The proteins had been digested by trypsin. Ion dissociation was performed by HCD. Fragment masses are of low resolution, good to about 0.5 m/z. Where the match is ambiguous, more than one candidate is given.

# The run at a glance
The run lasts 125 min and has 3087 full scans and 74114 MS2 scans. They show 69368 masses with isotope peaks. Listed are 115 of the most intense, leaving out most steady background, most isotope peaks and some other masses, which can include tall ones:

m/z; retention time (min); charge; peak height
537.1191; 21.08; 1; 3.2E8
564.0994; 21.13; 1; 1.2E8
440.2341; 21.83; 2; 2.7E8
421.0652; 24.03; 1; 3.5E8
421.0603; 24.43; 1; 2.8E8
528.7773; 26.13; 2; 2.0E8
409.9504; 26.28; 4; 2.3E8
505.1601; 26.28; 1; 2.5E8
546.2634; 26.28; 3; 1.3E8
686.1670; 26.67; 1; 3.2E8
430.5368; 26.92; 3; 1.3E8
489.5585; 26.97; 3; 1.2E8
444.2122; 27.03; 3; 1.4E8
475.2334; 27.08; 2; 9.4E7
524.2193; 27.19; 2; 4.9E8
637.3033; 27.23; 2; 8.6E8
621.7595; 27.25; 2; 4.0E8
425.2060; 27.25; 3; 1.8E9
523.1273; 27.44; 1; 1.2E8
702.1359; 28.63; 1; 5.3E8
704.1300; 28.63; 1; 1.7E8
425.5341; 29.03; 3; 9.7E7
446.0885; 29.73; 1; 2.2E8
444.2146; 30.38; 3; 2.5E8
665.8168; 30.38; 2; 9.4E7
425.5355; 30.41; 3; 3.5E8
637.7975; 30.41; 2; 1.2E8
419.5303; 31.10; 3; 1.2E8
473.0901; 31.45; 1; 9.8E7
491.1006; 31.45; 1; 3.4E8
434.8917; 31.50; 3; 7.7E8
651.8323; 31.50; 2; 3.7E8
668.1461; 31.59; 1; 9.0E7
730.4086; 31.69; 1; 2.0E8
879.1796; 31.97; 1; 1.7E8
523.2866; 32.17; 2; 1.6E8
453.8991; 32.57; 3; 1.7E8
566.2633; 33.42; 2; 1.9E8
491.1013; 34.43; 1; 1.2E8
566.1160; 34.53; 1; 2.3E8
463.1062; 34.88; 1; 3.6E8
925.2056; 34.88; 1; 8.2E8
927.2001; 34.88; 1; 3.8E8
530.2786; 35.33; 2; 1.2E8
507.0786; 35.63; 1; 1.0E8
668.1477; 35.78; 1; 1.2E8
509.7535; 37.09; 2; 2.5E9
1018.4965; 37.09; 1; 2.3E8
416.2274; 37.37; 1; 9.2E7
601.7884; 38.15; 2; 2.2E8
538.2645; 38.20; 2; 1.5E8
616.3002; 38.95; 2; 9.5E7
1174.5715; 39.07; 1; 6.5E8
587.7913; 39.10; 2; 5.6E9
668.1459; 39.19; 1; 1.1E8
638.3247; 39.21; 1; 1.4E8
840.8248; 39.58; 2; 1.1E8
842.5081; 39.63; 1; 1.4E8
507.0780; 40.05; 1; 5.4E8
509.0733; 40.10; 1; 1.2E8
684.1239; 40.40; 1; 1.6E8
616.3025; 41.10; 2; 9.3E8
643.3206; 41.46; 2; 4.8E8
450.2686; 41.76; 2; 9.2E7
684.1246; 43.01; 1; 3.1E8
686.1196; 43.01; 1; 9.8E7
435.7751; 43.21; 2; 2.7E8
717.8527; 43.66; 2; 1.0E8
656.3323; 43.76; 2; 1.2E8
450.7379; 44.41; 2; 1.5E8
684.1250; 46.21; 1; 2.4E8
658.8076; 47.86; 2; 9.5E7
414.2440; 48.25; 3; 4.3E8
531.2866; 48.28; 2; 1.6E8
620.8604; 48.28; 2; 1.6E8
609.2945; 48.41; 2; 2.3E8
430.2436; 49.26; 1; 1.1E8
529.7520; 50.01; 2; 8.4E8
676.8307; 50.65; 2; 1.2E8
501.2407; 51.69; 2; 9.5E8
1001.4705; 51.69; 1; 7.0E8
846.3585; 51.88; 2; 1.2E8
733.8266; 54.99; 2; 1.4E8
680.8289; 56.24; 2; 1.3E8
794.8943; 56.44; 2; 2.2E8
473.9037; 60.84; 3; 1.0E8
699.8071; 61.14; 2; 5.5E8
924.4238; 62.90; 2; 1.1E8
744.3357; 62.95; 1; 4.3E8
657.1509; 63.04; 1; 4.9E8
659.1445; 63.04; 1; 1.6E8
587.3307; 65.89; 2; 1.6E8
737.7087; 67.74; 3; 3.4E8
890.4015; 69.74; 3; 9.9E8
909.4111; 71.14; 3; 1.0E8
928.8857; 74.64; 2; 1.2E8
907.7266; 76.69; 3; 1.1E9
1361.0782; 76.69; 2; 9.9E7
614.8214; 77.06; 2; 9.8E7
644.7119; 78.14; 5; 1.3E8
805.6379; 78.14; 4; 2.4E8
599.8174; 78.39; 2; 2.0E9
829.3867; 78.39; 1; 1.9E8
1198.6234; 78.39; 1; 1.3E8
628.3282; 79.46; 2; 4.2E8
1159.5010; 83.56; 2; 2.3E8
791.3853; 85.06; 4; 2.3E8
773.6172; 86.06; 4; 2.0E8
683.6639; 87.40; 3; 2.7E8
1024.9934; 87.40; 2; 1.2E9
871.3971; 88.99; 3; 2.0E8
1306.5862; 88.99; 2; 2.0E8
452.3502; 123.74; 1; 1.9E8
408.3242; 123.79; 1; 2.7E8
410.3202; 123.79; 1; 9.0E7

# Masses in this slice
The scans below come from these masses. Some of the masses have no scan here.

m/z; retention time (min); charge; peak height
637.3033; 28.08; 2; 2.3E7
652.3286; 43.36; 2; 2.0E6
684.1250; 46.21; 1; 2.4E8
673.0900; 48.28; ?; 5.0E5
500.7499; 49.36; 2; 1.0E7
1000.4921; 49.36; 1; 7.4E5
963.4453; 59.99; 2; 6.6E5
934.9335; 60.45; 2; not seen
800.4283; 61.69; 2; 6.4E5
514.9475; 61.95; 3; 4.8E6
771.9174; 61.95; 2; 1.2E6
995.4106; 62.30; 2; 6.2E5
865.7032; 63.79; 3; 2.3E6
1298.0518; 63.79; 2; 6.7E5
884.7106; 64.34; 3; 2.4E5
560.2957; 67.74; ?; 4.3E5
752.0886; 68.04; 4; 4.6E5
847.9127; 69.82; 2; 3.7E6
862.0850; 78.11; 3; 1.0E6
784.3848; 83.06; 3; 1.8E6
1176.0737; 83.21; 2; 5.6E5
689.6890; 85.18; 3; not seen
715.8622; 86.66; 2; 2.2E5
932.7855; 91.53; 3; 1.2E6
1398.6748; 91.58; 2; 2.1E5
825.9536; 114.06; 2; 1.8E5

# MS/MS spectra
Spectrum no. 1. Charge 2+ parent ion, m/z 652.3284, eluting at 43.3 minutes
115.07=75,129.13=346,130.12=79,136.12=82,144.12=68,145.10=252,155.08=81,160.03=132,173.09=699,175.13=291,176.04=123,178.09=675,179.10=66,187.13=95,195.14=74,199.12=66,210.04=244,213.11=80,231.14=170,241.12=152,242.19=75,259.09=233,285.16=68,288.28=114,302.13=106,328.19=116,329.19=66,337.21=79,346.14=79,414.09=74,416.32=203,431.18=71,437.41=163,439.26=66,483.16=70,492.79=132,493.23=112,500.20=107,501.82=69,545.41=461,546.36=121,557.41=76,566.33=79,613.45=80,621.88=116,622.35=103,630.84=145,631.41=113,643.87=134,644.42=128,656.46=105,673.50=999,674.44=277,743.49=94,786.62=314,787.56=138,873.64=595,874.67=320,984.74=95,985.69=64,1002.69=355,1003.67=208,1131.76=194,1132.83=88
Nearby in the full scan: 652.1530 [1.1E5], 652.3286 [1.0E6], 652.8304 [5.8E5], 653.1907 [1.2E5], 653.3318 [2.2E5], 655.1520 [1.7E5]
Call: [Carbamyl]-EEESLKEQLR (probable, 90%)
Fragment annotation:
- 175.13: y1
- 288.28: y2
- 416.32: y3
- 545.41: y4
- 673.50: y5
- 337.21: y5++
- 786.62: y6
- 873.64: y7
- 437.41: y7++
- 1002.69: y8
- 501.82: y8++
- 1131.76: y9
- 566.33: y9++
- 173.09: b1
- 302.13: b2
- 431.18: b3
- 631.41: b5
- 656.46: y5-NH3
- 557.41: y9-H2O++
- 285.16: b2-NH3
- 500.20: b4-H2O
- 145.10: a1
- 546.36: y4 13C
- 674.44: y5 13C
- 787.56: y6 13C
- 874.67: y7 13C
- 1003.67: y8 13C
- 1132.83: y9 13C

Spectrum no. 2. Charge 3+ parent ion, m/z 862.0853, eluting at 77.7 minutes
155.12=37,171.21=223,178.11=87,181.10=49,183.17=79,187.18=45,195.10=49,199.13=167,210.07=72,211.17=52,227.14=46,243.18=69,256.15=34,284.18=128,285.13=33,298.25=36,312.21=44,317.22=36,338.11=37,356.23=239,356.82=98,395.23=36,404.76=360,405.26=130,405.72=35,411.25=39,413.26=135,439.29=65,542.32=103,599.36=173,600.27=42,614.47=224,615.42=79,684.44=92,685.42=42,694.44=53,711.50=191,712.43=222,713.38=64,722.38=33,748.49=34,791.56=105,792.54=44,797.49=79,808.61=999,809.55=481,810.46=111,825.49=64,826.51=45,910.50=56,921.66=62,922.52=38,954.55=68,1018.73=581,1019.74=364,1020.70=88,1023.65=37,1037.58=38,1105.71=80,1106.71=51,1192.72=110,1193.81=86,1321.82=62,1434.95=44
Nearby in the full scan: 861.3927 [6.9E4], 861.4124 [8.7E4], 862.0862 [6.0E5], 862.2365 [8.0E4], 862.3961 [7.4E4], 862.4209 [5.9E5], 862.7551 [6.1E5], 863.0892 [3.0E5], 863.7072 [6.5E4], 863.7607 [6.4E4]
Call: [Gln->pyro-Glu]-QEPTPGEEEGILESSPLPPPAEAAR (secure, 99%)
Fragment annotation:
- 317.22: y3
- 614.47: y6
- 711.50: y7
- 356.23: y7++
- 808.61: y8
- 404.76: y8++
- 921.66: y9
- 1018.73: y10
- 1105.71: y11
- 1192.72: y12
- 1321.82: y13
- 1434.95: y14
- 338.11: b3
- 439.29: b4
- 722.38: b7
- 1037.58: b10
- 791.56: y8-NH3
- 411.25: a4
- 615.42: y6 13C
- 792.54: y8-NH3 13C
- 809.55: y8 13C
- 922.52: y9 13C
- 1019.74: y10 13C
- 1106.71: y11 13C
- 1193.81: y12 13C

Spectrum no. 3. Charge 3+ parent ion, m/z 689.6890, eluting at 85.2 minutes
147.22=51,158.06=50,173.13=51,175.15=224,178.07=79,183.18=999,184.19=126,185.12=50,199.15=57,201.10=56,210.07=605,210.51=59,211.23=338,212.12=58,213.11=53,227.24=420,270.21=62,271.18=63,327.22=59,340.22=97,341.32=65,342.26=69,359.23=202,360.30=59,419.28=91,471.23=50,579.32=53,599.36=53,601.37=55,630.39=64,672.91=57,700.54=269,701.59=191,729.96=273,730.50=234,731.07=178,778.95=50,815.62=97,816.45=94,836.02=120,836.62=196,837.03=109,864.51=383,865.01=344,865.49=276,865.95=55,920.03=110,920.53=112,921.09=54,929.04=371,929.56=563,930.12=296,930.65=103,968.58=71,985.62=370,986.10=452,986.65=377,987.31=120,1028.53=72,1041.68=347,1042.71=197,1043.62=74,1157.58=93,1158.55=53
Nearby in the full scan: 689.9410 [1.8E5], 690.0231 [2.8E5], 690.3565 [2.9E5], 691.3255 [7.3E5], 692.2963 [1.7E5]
Call: PLEGPDNFRPEDVIEALR (secure, 99%)
Fragment annotation:
- 175.15: y1
- 359.23: y3
- 601.37: y5
- 700.54: y6
- 815.62: y7
- 1041.68: y9
- 599.36: y10++
- 672.91: y11++
- 729.96: y12++
- 836.02: y14++
- 864.51: y15++
- 929.04: y16++
- 985.62: y17++
- 340.22: b3
- 270.21: y2-H2O
- 271.18: y2-NH3
- 342.26: y3-NH3
- 471.23: y4-NH3
- 920.03: y16-H2O++
- 183.18: a2
- 360.30: y3 13C
- 1042.71: y9 13C

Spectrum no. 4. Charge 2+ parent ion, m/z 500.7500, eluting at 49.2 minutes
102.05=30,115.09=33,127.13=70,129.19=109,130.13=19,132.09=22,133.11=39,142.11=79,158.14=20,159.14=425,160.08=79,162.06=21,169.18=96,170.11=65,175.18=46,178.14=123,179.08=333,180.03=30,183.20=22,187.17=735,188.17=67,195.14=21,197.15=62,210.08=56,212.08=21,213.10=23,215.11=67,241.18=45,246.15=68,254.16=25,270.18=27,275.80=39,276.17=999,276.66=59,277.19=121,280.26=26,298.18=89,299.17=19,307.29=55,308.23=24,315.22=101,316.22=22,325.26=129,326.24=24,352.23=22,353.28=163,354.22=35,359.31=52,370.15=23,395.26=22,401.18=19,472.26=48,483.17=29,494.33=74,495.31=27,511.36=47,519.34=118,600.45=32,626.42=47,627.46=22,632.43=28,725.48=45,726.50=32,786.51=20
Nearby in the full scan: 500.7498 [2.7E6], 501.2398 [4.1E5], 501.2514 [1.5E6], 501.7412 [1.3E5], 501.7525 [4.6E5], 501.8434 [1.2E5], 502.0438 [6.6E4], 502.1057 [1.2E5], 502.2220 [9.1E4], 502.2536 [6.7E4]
Call: DVWKPVPC[Carbamidomethyl] (secure, 98%)
Fragment annotation:
- 179.08: y1
- 276.17: y2
- 472.26: y4
- 600.45: y5
- 215.11: b2
- 401.18: b3
- 626.42: b5
- 725.48: b6
- 197.15: b2-H2O
- 511.36: b4-H2O
- 187.17: a2
- 159.14: immonium W
- 627.46: b5 13C

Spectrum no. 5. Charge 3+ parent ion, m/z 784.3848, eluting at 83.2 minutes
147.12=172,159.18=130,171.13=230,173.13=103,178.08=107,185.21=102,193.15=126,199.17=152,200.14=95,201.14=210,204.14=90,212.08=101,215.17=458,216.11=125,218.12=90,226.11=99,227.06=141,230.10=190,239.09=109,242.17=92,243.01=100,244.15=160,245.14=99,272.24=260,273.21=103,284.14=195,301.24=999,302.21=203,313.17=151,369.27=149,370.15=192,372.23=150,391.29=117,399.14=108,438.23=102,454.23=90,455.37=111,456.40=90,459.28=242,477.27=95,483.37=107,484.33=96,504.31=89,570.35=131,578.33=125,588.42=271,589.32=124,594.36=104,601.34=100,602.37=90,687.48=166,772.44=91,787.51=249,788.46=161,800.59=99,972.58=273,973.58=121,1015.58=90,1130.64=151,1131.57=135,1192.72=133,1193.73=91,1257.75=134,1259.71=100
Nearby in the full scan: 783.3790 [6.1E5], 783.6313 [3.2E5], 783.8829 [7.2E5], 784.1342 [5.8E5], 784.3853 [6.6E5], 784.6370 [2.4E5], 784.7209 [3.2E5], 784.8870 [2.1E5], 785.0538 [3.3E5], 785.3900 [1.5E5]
Call: EIPTNGLSEFAGYGDLVESAPGK (secure, 99%)
Fragment annotation:
- 147.12: y1
- 204.14: y2
- 301.24: y3
- 372.23: y4
- 459.28: y5
- 588.42: y6
- 687.48: y7
- 800.59: y8
- 972.58: y10
- 1192.72: y12
- 570.35: y6-H2O
- 594.36: b6-H2O
- 215.17: a2
- 589.32: y6 13C
- 973.58: y10 13C
- 1193.73: y12 13C

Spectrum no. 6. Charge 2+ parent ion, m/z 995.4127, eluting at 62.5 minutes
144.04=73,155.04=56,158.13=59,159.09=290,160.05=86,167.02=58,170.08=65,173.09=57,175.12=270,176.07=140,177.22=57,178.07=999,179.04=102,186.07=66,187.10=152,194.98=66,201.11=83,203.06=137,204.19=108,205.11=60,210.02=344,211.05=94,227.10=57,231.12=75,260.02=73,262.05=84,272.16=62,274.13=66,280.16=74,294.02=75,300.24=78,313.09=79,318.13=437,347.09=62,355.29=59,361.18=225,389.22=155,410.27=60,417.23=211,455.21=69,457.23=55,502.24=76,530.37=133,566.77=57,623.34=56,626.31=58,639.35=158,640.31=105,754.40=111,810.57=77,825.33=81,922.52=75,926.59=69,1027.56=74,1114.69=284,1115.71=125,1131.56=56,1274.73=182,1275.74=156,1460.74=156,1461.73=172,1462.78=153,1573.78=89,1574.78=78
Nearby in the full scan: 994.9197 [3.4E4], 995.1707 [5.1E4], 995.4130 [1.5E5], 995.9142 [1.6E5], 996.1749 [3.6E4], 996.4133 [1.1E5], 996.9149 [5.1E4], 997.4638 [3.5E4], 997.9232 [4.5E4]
Call: SDDVLWC[Carbamidomethyl]STTADYDADR (secure, 99%)
Fragment annotation:
- 361.18: y3
- 639.35: y5
- 754.40: y6
- 825.33: y7
- 926.59: y8
- 1027.56: y9
- 1114.69: y10
- 1274.73: y11
- 1460.74: y12
- 1573.78: y13
- 203.06: b2
- 318.13: b3
- 417.23: b4
- 530.37: b5
- 158.13: y1-NH3
- 272.16: y2-H2O
- 186.07: b2-NH3
- 300.24: b3-H2O
- 389.22: a4
- 502.24: a5
- 175.12: y1 or a2
- 159.09: immonium W
- 1115.71: y10 13C
- 1275.74: y11 13C
- 1461.73: y12 13C
- 1574.78: y13 13C

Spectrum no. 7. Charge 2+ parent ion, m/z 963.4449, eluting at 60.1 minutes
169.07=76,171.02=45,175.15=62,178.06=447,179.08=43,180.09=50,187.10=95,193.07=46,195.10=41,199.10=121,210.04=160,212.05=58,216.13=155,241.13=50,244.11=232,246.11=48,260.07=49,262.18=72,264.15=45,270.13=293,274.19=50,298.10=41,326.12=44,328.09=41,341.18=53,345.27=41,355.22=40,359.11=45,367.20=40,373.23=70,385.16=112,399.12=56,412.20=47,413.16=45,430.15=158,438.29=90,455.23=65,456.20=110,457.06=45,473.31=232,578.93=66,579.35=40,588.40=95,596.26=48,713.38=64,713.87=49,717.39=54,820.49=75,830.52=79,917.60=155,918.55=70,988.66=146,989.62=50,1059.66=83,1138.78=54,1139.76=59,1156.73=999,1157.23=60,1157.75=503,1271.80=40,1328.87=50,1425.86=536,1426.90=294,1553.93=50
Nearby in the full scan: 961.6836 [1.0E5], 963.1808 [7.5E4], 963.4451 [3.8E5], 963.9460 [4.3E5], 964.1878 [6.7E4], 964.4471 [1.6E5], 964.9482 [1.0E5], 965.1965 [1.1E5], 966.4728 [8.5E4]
Call: [Carbamidomethyl]-GEEGAPGDPAASLEDNLAR (uncertain, 45%) / GE[Carbamidomethyl]EGAPGDPAASLEDNLAR (outside chance, 15%) / GEE[Carbamidomethyl]GAPGDPAASLEDNLAR (outside chance, 10%)
The fragments leave the site open.
Fragment annotation for the leading candidate:
- 175.15: y1
- 246.11: y2
- 588.40: y5
- 717.39: y6
- 830.52: y7
- 917.60: y8
- 988.66: y9
- 1059.66: y10
- 1156.73: y11
- 578.93: y11++
- 1271.80: y12
- 1328.87: y13
- 1425.86: y14
- 713.38: y14++
- 1553.93: y16
- 244.11: b2
- 373.23: b3
- 430.15: b4
- 341.18: y3-H2O
- 455.23: y4-H2O
- 456.20: y4-NH3
- 1138.78: y11-H2O
- 1139.76: y11-NH3
- 355.22: b3-H2O
- 412.20: b4-H2O
- 216.13: a2
- 345.27: a3
- 473.31: y4 or a5
- 457.06: y4-NH3 13C
- 918.55: y8 13C
- 989.62: y9 13C
- 1426.90: y14 13C

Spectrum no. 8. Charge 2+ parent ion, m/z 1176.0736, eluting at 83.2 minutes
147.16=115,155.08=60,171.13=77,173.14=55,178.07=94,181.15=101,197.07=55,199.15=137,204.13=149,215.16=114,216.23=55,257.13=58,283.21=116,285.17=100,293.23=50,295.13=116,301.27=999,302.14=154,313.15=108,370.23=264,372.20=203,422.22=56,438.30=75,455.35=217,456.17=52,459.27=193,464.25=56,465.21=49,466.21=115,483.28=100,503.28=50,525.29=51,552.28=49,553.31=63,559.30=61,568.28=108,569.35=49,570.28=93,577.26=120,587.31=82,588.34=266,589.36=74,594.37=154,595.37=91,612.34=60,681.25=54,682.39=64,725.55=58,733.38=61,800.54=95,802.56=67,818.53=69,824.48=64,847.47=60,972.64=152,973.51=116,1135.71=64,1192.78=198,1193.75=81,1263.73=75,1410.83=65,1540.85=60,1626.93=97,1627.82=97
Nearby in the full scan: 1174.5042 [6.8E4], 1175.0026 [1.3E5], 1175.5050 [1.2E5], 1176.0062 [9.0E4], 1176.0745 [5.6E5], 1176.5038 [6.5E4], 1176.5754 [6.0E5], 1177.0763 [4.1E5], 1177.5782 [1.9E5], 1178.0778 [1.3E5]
Same neutral mass as scan 5, at another charge and at about the same time. Shared peaks include that scan's y2, y3, y4, y5, y6, y8, y10 and y12.
Call: EIPTNGLSEFAGYGDLVESAPGK (secure, 99%)
Fragment annotation:
- 147.16: y1
- 204.13: y2
- 301.27: y3
- 372.20: y4
- 459.27: y5
- 588.34: y6
- 800.54: y8
- 972.64: y10
- 1135.71: y11
- 568.28: y11++
- 1192.78: y12
- 1263.73: y13
- 1410.83: y14
- 1626.93: y16
- 612.34: b6
- 725.55: b7
- 283.21: y3-H2O
- 570.28: y6-H2O
- 559.30: y11-H2O++
- 594.37: b6-H2O
- 215.16: a2
- 589.36: y6 13C
- 973.51: y10 13C
- 1193.75: y12 13C
- 1627.82: y16 13C

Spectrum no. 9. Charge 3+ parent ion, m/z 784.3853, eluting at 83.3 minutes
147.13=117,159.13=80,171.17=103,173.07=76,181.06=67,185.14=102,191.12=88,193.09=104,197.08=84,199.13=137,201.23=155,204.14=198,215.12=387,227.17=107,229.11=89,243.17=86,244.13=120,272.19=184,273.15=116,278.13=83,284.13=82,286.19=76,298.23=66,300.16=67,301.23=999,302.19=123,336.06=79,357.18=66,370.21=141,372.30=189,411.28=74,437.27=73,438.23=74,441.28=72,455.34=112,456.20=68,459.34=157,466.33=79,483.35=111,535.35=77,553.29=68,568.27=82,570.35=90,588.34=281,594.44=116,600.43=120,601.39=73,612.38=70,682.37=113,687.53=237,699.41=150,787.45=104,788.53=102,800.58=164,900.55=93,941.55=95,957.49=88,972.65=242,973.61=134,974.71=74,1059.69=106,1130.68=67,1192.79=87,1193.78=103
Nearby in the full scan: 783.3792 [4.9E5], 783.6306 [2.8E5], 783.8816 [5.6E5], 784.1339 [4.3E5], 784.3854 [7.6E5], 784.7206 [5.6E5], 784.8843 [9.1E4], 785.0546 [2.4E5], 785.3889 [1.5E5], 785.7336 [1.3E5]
The same neutral mass as scan 8, in a different charge state and at about the same time. Recurring here: that scan's y3, y4, y5, y6, y8, y10, y11++ and y12.
Call: EIPTNGLSEFAGYGDLVESAPGK (secure, 99%)
Fragment annotation:
- 147.13: y1
- 204.14: y2
- 301.23: y3
- 372.30: y4
- 459.34: y5
- 588.34: y6
- 687.53: y7
- 800.58: y8
- 972.65: y10
- 568.27: y11++
- 1192.79: y12
- 243.17: b2
- 612.38: b6
- 941.55: b9
- 284.13: y3-NH3
- 570.35: y6-H2O
- 594.44: b6-H2O
- 215.12: a2
- 973.61: y10 13C

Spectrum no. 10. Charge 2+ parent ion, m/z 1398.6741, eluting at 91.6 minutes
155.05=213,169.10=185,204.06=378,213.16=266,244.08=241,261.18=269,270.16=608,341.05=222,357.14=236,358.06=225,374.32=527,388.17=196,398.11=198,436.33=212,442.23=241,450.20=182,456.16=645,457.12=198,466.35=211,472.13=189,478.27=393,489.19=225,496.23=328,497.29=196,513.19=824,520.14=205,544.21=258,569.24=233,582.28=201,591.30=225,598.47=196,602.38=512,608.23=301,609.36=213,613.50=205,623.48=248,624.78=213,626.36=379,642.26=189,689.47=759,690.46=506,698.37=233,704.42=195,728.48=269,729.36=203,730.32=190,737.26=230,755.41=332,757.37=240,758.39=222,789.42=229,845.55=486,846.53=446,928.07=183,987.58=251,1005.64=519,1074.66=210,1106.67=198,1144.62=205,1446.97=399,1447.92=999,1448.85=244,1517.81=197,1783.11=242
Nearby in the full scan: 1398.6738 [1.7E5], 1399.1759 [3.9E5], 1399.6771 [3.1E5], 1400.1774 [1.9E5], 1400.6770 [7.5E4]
Call: GPDQDIEFIYTAPSSAVC[Carbamidomethyl]GVSLDIGGK (secure, 99%)
Fragment annotation:
- 204.06: y2
- 261.18: y3
- 374.32: y4
- 489.19: y5
- 602.38: y6
- 689.47: y7
- 845.55: y9
- 1005.64: y10
- 1446.97: y15
- 1517.81: y16
- 155.05: b2
- 270.16: b3
- 398.11: b4
- 513.19: b5
- 626.36: b6
- 755.41: b7
- 1447.92: b13
- 496.23: b5-NH3
- 737.26: b7-H2O
- 987.58: a9 or y10-H2O
- 1448.85: b13 13C

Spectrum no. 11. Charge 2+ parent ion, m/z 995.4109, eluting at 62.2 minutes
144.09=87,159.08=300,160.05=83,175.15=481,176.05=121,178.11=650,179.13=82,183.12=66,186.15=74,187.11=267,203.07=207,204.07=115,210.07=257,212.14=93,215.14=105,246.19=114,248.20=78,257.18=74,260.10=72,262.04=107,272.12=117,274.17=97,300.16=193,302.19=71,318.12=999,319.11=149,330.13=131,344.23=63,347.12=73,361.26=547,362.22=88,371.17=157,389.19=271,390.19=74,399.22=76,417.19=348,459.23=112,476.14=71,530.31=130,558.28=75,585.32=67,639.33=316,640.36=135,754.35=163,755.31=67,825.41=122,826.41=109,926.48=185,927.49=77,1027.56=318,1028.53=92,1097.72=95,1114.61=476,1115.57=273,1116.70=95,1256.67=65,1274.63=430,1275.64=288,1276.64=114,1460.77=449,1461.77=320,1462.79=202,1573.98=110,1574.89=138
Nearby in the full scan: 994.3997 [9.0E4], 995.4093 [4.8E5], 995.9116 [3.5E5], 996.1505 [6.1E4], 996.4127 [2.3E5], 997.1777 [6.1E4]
The same precursor as scan 6 and at about the same time. Shared peaks include that scan's y5, y6, y7, y8, y9, y10, y11 and y12.
Call: SDDVLWC[Carbamidomethyl]STTADYDADR (secure, 99%)
Fragment annotation:
- 361.26: y3
- 476.14: y4
- 639.33: y5
- 754.35: y6
- 825.41: y7
- 926.48: y8
- 1027.56: y9
- 1114.61: y10
- 1274.63: y11
- 1460.77: y12
- 203.07: b2
- 318.12: b3
- 417.19: b4
- 530.31: b5
- 272.12: y2-H2O
- 344.23: y3-NH3
- 459.23: y4-NH3
- 1256.67: y11-H2O
- 186.15: b2-NH3
- 300.16: b3-H2O
- 399.22: b4-H2O
- 389.19: a4
- 175.15: y1 or a2
- 159.08: immonium W
- 362.22: y3 13C
- 640.36: y5 13C
- 755.31: y6 13C
- 927.49: y8 13C
- 1028.53: y9 13C
- 1115.57: y10 13C
- 1275.64: y11 13C
- 1461.77: y12 13C

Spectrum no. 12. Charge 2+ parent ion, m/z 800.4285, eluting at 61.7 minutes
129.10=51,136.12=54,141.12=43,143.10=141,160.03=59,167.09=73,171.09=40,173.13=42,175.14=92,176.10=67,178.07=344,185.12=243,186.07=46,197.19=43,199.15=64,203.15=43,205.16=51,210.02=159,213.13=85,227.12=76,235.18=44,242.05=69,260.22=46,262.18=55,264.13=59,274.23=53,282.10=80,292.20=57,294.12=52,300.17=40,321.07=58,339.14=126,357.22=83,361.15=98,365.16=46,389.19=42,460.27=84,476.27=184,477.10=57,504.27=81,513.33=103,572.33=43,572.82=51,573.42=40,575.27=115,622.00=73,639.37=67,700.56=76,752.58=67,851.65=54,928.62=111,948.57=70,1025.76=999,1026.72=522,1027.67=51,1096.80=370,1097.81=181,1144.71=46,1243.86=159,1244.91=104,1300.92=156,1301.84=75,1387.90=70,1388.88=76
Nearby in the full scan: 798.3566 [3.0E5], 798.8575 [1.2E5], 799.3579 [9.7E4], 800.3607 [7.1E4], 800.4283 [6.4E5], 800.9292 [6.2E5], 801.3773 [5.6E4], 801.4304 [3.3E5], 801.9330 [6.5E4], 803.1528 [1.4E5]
Call: DPSGFAPEVQK[Carbamidomethyl]IVR (favoured, 70%)
Fragment annotation:
- 175.14: y1
- 274.23: y2
- 572.33: y4
- 700.56: y5
- 928.62: y7
- 1025.76: y8
- 513.33: y8++
- 1096.80: y9
- 1243.86: y10
- 1300.92: y11
- 1387.90: y12
- 213.13: b2
- 300.17: b3
- 357.22: b4
- 504.27: b5
- 575.27: b6
- 282.10: b3-H2O
- 339.14: b4-H2O
- 185.12: a2
- 476.27: a5
- 1026.72: y8 13C
- 1097.81: y9 13C
- 1244.91: y10 13C
- 1301.84: y11 13C
- 1388.88: y12 13C

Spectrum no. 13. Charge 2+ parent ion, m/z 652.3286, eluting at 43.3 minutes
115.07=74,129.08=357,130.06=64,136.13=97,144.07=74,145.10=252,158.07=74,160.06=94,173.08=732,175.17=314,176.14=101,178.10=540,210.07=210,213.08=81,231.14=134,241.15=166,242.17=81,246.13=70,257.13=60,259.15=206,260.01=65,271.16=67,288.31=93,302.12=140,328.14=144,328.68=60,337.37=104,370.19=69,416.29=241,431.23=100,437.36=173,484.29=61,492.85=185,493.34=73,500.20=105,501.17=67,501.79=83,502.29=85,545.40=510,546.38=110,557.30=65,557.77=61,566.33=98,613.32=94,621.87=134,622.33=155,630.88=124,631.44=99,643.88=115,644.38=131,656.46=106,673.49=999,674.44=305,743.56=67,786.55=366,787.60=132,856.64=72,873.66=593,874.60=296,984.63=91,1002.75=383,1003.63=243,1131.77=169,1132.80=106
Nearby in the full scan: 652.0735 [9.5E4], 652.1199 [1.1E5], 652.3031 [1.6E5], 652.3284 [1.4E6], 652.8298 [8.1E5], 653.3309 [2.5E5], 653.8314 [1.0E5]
Same precursor as scan 1 and at about the same time. Recurring here: scan 1's y5++, y6, y7, y7++, y8, y8++, y9 and y9++.
Call: [Carbamyl]-EEESLKEQLR (probable, 90%)
Fragment annotation:
- 175.17: y1
- 288.31: y2
- 416.29: y3
- 545.40: y4
- 673.49: y5
- 337.37: y5++
- 786.55: y6
- 873.66: y7
- 437.36: y7++
- 1002.75: y8
- 501.79: y8++
- 1131.77: y9
- 566.33: y9++
- 173.08: b1
- 302.12: b2
- 431.23: b3
- 631.44: b5
- 158.07: y1-NH3
- 271.16: y2-NH3
- 656.46: y5-NH3
- 856.64: y7-NH3
- 984.63: y8-H2O
- 500.20: b4-H2O
- 613.32: b5-H2O
- 145.10: a1
- 546.38: y4 13C
- 674.44: y5 13C
- 787.60: y6 13C
- 874.60: y7 13C
- 1003.63: y8 13C
- 1132.80: y9 13C

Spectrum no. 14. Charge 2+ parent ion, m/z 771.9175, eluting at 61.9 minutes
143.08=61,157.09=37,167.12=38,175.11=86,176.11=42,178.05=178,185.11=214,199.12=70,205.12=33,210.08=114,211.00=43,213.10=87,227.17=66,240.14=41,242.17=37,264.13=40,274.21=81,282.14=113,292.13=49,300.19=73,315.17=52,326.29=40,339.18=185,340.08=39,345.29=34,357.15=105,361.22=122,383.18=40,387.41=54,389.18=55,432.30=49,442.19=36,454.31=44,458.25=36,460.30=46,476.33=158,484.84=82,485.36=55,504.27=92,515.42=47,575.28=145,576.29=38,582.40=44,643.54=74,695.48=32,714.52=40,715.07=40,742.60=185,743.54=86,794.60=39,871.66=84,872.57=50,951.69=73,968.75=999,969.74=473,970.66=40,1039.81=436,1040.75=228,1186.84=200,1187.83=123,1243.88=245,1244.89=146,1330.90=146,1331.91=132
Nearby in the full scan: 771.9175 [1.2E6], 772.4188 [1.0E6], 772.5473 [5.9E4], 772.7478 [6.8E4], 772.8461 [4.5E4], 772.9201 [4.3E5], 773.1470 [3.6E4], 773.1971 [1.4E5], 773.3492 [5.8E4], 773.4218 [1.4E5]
Call: DPSGFAPEVQKIVR (secure, 99%)
Fragment annotation:
- 175.11: y1
- 274.21: y2
- 387.41: y3
- 515.42: y4
- 643.54: y5
- 742.60: y6
- 871.66: y7
- 968.75: y8
- 484.84: y8++
- 1039.81: y9
- 1186.84: y10
- 1243.88: y11
- 1330.90: y12
- 714.52: y13++
- 213.10: b2
- 300.19: b3
- 357.15: b4
- 504.27: b5
- 575.28: b6
- 157.09: y1-H2O
- 951.69: y8-NH3
- 282.14: b3-H2O
- 339.18: b4-H2O
- 185.11: a2
- 476.33: a5
- 576.29: b6 13C
- 743.54: y6 13C
- 969.74: y8 13C
- 1040.75: y9 13C
- 1187.83: y10 13C
- 1244.89: y11 13C
- 1331.91: y12 13C

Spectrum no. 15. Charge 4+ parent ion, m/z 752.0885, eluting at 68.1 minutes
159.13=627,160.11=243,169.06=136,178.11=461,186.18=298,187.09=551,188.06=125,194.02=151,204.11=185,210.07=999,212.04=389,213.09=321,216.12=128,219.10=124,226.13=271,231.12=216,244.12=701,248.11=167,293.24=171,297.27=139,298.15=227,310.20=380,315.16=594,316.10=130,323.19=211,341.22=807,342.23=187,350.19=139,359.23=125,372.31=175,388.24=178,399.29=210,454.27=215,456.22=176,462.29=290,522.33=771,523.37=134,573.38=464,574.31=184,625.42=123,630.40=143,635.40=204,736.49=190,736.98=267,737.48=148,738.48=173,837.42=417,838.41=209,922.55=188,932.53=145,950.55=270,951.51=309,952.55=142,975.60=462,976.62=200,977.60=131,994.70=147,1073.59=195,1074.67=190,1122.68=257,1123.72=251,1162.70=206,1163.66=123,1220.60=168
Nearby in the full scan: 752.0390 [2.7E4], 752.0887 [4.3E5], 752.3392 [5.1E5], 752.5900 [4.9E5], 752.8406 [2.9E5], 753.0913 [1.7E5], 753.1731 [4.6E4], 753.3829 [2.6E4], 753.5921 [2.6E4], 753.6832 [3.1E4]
Call: ADQFANEWGQSGKDPN[Deamidated]HFGPADLPDKY (favoured, 75%) / ADQFAN[Deamidated]EWGQSGKDPNHFGPADLPDKY (outside chance, 10%)
Fragment annotation for the leading candidate:
- 310.20: y2
- 522.33: y4
- 635.40: y5
- 975.60: y9
- 1122.68: y10
- 736.49: y13++
- 187.09: b2
- 315.16: b3
- 462.29: b4
- 293.24: y2-NH3
- 297.27: b3-H2O
- 298.15: b3-NH3
- 630.40: y11++ or b6-NH3
- 159.13: immonium W
- 523.37: y4 13C
- 976.62: y9 13C

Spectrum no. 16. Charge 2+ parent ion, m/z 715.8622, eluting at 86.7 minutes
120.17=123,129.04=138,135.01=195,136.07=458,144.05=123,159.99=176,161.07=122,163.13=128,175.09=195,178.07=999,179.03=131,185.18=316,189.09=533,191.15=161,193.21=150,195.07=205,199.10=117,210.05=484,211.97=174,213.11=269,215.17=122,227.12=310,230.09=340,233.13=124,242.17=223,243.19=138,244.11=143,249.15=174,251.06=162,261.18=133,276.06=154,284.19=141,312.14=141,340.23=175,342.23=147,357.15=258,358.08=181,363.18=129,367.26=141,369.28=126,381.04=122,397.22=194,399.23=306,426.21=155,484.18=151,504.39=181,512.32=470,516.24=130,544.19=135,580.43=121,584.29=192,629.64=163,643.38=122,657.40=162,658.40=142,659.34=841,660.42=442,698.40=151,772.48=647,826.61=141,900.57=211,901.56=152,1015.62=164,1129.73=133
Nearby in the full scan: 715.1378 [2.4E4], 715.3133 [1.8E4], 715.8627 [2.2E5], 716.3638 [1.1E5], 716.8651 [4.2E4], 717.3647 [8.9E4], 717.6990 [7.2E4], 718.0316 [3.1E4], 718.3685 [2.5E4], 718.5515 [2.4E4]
Call: DPEGLFLQDNIVA (secure, 99%)
Fragment annotation:
- 189.09: y2
- 659.34: y6
- 772.48: y7
- 213.11: b2
- 342.23: b3
- 399.23: b4
- 512.32: b5
- 900.57: b8
- 284.19: y3-H2O
- 195.07: b2-H2O
- 185.18: a2
- 1015.62: b9 or y9-NH3
- 120.17: immonium F
- 660.42: y6 13C

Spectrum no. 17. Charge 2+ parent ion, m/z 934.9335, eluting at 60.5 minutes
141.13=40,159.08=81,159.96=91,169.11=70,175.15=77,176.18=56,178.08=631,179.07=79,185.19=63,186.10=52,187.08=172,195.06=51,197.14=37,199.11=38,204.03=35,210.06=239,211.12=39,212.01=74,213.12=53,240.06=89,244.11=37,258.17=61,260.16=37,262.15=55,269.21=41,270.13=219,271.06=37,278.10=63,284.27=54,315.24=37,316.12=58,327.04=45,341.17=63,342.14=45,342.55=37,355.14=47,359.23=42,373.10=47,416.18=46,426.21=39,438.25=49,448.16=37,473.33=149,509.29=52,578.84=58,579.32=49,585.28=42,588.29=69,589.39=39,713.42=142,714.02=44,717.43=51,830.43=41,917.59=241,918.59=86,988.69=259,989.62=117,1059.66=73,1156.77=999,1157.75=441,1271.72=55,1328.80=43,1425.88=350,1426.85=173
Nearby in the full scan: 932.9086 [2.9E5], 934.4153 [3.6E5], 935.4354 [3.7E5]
Call: GEEGAPGDPAASLEDNLAR (secure, 99%)
Fragment annotation:
- 175.15: y1
- 359.23: y3
- 473.33: y4
- 588.29: y5
- 717.43: y6
- 830.43: y7
- 917.59: y8
- 988.69: y9
- 1059.66: y10
- 1156.77: y11
- 1271.72: y12
- 1328.80: y13
- 1425.88: y14
- 187.08: b2
- 316.12: b3
- 373.10: b4
- 713.42: b8
- 169.11: b2-H2O
- 355.14: b4-H2O
- 426.21: b5-H2O
- 159.08: a2
- 416.18: a5
- 918.59: y8 13C
- 989.62: y9 13C
- 1157.75: y11 13C
- 1426.85: y14 13C

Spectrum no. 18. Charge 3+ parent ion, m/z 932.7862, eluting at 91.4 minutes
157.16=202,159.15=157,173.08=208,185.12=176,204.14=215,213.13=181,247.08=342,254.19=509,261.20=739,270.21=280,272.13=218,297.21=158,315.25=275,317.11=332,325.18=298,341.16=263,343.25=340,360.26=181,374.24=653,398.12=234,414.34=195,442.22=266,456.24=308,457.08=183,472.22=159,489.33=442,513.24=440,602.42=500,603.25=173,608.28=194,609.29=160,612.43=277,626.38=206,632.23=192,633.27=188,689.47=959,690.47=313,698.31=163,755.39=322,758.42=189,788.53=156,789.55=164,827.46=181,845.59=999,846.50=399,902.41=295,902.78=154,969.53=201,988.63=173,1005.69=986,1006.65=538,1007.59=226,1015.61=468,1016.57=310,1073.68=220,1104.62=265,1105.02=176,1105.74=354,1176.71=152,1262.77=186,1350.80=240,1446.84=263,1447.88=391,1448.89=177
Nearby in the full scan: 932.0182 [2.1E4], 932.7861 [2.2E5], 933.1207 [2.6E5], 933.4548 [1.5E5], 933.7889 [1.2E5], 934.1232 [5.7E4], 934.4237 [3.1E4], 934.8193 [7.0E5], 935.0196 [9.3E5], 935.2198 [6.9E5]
The same neutral mass as scan 10, at another charge and at about the same time. Shared peaks include that scan's y3, y4, y5, y6, y7, y9, y10 and y15.
Call: GPDQDIEFIYTAPSSAVC[Carbamidomethyl]GVSLDIGGK (secure, 99%)
Fragment annotation:
- 204.14: y2
- 261.20: y3
- 374.24: y4
- 489.33: y5
- 602.42: y6
- 689.47: y7
- 788.53: y8
- 845.59: y9
- 1005.69: y10
- 1104.62: y11
- 1262.77: y13
- 632.23: y13++
- 1446.84: y15
- 270.21: b3
- 398.12: b4
- 513.24: b5
- 626.38: b6
- 755.39: b7
- 902.41: b8
- 1015.61: b9
- 1350.80: b12
- 1447.88: b13
- 472.22: y5-NH3
- 827.46: y9-H2O
- 988.63: y10-NH3
- 608.28: b6-H2O
- 603.25: y6 13C
- 690.47: y7 13C
- 846.50: y9 13C
- 1006.65: y10 13C
- 1016.57: b9 13C
- 1448.89: b13 13C

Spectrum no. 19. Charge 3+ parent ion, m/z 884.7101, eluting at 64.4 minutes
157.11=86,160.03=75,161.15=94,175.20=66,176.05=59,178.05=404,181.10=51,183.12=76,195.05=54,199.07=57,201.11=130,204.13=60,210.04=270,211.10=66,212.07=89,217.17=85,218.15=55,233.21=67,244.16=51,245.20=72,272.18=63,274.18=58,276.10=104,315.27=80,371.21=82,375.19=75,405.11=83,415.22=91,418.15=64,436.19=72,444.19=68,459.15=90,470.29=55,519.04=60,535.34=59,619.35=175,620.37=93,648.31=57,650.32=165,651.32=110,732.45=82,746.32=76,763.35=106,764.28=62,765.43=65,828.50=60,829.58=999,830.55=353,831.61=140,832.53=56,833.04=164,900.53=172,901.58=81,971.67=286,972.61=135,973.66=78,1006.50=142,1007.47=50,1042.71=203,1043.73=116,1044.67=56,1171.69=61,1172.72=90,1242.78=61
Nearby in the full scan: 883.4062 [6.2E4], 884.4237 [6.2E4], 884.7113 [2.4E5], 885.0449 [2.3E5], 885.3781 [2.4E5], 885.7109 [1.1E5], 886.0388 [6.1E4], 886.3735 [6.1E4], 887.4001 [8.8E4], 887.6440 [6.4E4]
Call: [Carbamidomethyl]-MSC[Carbamidomethyl]VDINEC[Carbamidomethyl]DEAEAAAPLC[Carbamidomethyl]VNAR (uncertain, 60%) / M[Carbamidomethyl]SC[Carbamidomethyl]VDINEC[Carbamidomethyl]DEAEAAAPLC[Carbamidomethyl]VNAR (outside chance, 10%)
The fragments leave the site open.
Fragment annotation for the leading candidate:
- 175.20: y1
- 459.15: y4
- 619.35: y5
- 732.45: y6
- 829.58: y7
- 415.22: y7++
- 900.53: y8
- 971.67: y9
- 1042.71: y10
- 1171.69: y11
- 1242.78: y12
- 276.10: b2
- 436.19: b3
- 535.34: b4
- 650.32: b5
- 763.35: b6
- 1006.50: b8
- 157.11: y1-H2O
- 418.15: b3-H2O
- 161.15: a1
- 620.37: y5 13C
- 764.28: b6 13C
- 830.55: y7 13C
- 901.58: y8 13C
- 972.61: y9 13C
- 1007.47: b8 13C
- 1043.73: y10 13C

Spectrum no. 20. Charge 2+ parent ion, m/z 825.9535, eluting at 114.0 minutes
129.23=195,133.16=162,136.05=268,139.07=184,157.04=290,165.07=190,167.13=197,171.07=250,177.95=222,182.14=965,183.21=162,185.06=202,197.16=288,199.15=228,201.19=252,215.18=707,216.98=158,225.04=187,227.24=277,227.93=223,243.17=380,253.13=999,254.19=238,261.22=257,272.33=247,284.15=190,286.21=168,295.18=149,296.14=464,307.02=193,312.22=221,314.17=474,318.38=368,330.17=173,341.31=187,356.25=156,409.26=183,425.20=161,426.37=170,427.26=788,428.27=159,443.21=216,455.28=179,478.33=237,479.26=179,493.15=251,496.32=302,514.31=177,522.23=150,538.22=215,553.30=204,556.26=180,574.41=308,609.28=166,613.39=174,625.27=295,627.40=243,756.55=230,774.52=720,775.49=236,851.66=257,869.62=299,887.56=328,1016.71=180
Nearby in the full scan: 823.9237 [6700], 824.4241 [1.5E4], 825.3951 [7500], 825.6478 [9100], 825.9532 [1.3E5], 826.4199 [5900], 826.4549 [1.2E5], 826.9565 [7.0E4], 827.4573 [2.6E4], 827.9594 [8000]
Call: ELPSEISIFLLGVAY (secure, 99%)
Fragment annotation:
- 182.14: y1
- 253.13: y2
- 522.23: y5
- 243.17: b2
- 427.26: b4
- 556.26: b5
- 756.55: b7
- 869.62: b8
- 1016.71: b9
- 538.22: b5-H2O
- 215.18: a2
- 312.22: a3
- 409.26: y4 or b4-H2O
- 136.05: immonium Y
- 428.27: b4 13C

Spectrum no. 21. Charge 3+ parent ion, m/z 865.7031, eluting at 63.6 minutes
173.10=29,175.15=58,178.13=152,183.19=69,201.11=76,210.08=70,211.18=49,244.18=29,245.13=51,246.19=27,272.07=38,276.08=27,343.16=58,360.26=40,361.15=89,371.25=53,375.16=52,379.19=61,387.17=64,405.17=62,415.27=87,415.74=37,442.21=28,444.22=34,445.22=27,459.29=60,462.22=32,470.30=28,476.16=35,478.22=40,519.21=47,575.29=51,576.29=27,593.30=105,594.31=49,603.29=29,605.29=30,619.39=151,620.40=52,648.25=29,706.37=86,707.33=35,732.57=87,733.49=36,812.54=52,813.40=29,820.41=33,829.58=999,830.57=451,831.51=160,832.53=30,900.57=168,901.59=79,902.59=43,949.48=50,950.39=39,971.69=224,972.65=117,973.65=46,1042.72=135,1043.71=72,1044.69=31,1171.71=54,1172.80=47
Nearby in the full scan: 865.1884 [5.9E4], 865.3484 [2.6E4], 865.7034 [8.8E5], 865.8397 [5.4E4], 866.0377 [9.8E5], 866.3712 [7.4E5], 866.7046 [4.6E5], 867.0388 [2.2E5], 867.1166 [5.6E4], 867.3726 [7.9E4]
Call: MSC[Carbamidomethyl]VDINEC[Carbamidomethyl]DEAEAAAPLC[Carbamidomethyl]VNAR (secure, 99%)
Fragment annotation:
- 175.15: y1
- 360.26: y3
- 459.29: y4
- 619.39: y5
- 732.57: y6
- 829.58: y7
- 415.27: y7++
- 900.57: y8
- 971.69: y9
- 1042.72: y10
- 1171.71: y11
- 379.19: b3
- 478.22: b4
- 593.30: b5
- 706.37: b6
- 820.41: b7
- 949.48: b8
- 812.54: y7-NH3
- 361.15: b3-H2O
- 575.29: b5-H2O
- 594.31: b5 13C
- 620.40: y5 13C
- 707.33: b6 13C
- 733.49: y6 13C
- 813.40: y7-NH3 13C
- 830.57: y7 13C
- 901.59: y8 13C
- 950.39: b8 13C
- 972.65: y9 13C
- 1043.71: y10 13C
- 1172.80: y11 13C

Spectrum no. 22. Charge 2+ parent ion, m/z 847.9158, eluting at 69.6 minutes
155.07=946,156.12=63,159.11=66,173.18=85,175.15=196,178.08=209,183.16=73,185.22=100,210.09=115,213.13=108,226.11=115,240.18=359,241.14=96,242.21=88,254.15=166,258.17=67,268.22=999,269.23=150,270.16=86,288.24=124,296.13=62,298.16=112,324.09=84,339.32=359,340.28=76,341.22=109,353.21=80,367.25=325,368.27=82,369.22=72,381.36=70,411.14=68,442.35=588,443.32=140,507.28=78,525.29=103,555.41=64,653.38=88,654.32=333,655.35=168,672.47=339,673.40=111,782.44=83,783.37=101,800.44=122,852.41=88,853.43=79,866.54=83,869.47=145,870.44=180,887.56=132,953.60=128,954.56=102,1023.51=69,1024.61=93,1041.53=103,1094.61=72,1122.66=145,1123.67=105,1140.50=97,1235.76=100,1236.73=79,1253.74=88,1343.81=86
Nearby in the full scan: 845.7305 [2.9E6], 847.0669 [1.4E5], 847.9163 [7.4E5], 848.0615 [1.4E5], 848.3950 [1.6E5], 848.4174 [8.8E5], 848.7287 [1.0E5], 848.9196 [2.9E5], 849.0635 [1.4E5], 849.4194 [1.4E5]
Call: QPDSNEESPGVIPGIVG (secure, 99%)
Fragment annotation:
- 175.15: y2
- 288.24: y3
- 442.35: y5
- 555.41: y6
- 1024.61: y11
- 226.11: b2
- 341.22: b3
- 800.44: b7
- 1041.53: b10
- 1140.50: b11
- 1253.74: b12
- 324.09: b3-NH3
- 411.14: b4-NH3
- 525.29: b5-NH3
- 653.38: b6-H2O
- 782.44: b7-H2O
- 783.37: b7-NH3
- 870.44: b8-NH3
- 1023.51: b10-H2O
- 654.32: b6-NH3 or y7
- 443.32: y5 13C

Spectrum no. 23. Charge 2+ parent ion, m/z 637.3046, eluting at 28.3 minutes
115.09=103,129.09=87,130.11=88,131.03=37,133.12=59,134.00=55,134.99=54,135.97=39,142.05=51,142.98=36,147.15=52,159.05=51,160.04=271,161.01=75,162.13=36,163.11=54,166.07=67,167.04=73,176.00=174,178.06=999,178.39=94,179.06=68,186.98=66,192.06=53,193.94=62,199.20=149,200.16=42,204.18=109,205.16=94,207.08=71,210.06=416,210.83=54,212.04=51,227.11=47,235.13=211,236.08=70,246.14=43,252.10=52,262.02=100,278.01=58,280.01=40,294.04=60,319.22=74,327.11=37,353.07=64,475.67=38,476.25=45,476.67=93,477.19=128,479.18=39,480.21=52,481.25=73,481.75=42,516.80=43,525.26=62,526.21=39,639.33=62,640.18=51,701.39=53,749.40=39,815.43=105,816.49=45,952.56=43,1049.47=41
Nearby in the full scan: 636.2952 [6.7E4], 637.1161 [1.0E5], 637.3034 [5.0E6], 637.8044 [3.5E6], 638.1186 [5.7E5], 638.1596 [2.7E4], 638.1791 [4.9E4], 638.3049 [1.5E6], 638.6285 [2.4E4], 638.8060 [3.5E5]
Call: NETNIPKTGDNA (uncertain, 50%) / LIPHNGYC[Carbamidomethyl]DGK (outside chance, 20%)
The fragments do not clearly separate these candidates.
Fragment annotation for the leading candidate:
- 204.18: y2
- 319.22: y3
- 477.19: y5
- 815.43: y8
- 227.11: b2-NH3
- 327.11: b3-H2O
- 816.49: y8 13C

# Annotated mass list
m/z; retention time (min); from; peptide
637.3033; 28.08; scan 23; NETNIPKTGDNA (uncertain)
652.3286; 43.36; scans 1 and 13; [Carbamyl]-EEESLKEQLR
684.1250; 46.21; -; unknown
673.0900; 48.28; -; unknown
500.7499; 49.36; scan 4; DVWKPVPC[Carbamidomethyl]
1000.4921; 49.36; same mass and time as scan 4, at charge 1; DVWKPVPC[Carbamidomethyl]
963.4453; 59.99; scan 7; [Carbamidomethyl]-GEEGAPGDPAASLEDNLAR (only a guess)
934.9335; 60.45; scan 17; GEEGAPGDPAASLEDNLAR
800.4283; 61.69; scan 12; DPSGFAPEVQK[Carbamidomethyl]IVR (uncertain)
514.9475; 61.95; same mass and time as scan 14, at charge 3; DPSGFAPEVQKIVR
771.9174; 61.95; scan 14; DPSGFAPEVQKIVR
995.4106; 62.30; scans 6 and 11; SDDVLWC[Carbamidomethyl]STTADYDADR
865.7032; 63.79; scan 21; MSC[Carbamidomethyl]VDINEC[Carbamidomethyl]DEAEAAAPLC[Carbamidomethyl]VNAR
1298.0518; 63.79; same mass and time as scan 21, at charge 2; MSC[Carbamidomethyl]VDINEC[Carbamidomethyl]DEAEAAAPLC[Carbamidomethyl]VNAR
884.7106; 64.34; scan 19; [Carbamidomethyl]-MSC[Carbamidomethyl]VDINEC[Carbamidomethyl]DEAEAAAPLC[Carbamidomethyl]VNAR (uncertain)
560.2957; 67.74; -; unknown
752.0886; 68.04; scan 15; ADQFANEWGQSGKDPN[Deamidated]HFGPADLPDKY (uncertain)
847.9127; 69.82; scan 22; QPDSNEESPGVIPGIVG
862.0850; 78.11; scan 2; [Gln->pyro-Glu]-QEPTPGEEEGILESSPLPPPAEAAR
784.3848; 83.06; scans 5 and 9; EIPTNGLSEFAGYGDLVESAPGK
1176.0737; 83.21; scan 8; EIPTNGLSEFAGYGDLVESAPGK
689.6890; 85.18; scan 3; PLEGPDNFRPEDVIEALR
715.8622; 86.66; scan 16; DPEGLFLQDNIVA
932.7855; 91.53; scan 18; GPDQDIEFIYTAPSSAVC[Carbamidomethyl]GVSLDIGGK
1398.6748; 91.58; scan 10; GPDQDIEFIYTAPSSAVC[Carbamidomethyl]GVSLDIGGK
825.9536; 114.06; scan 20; ELPSEISIFLLGVAY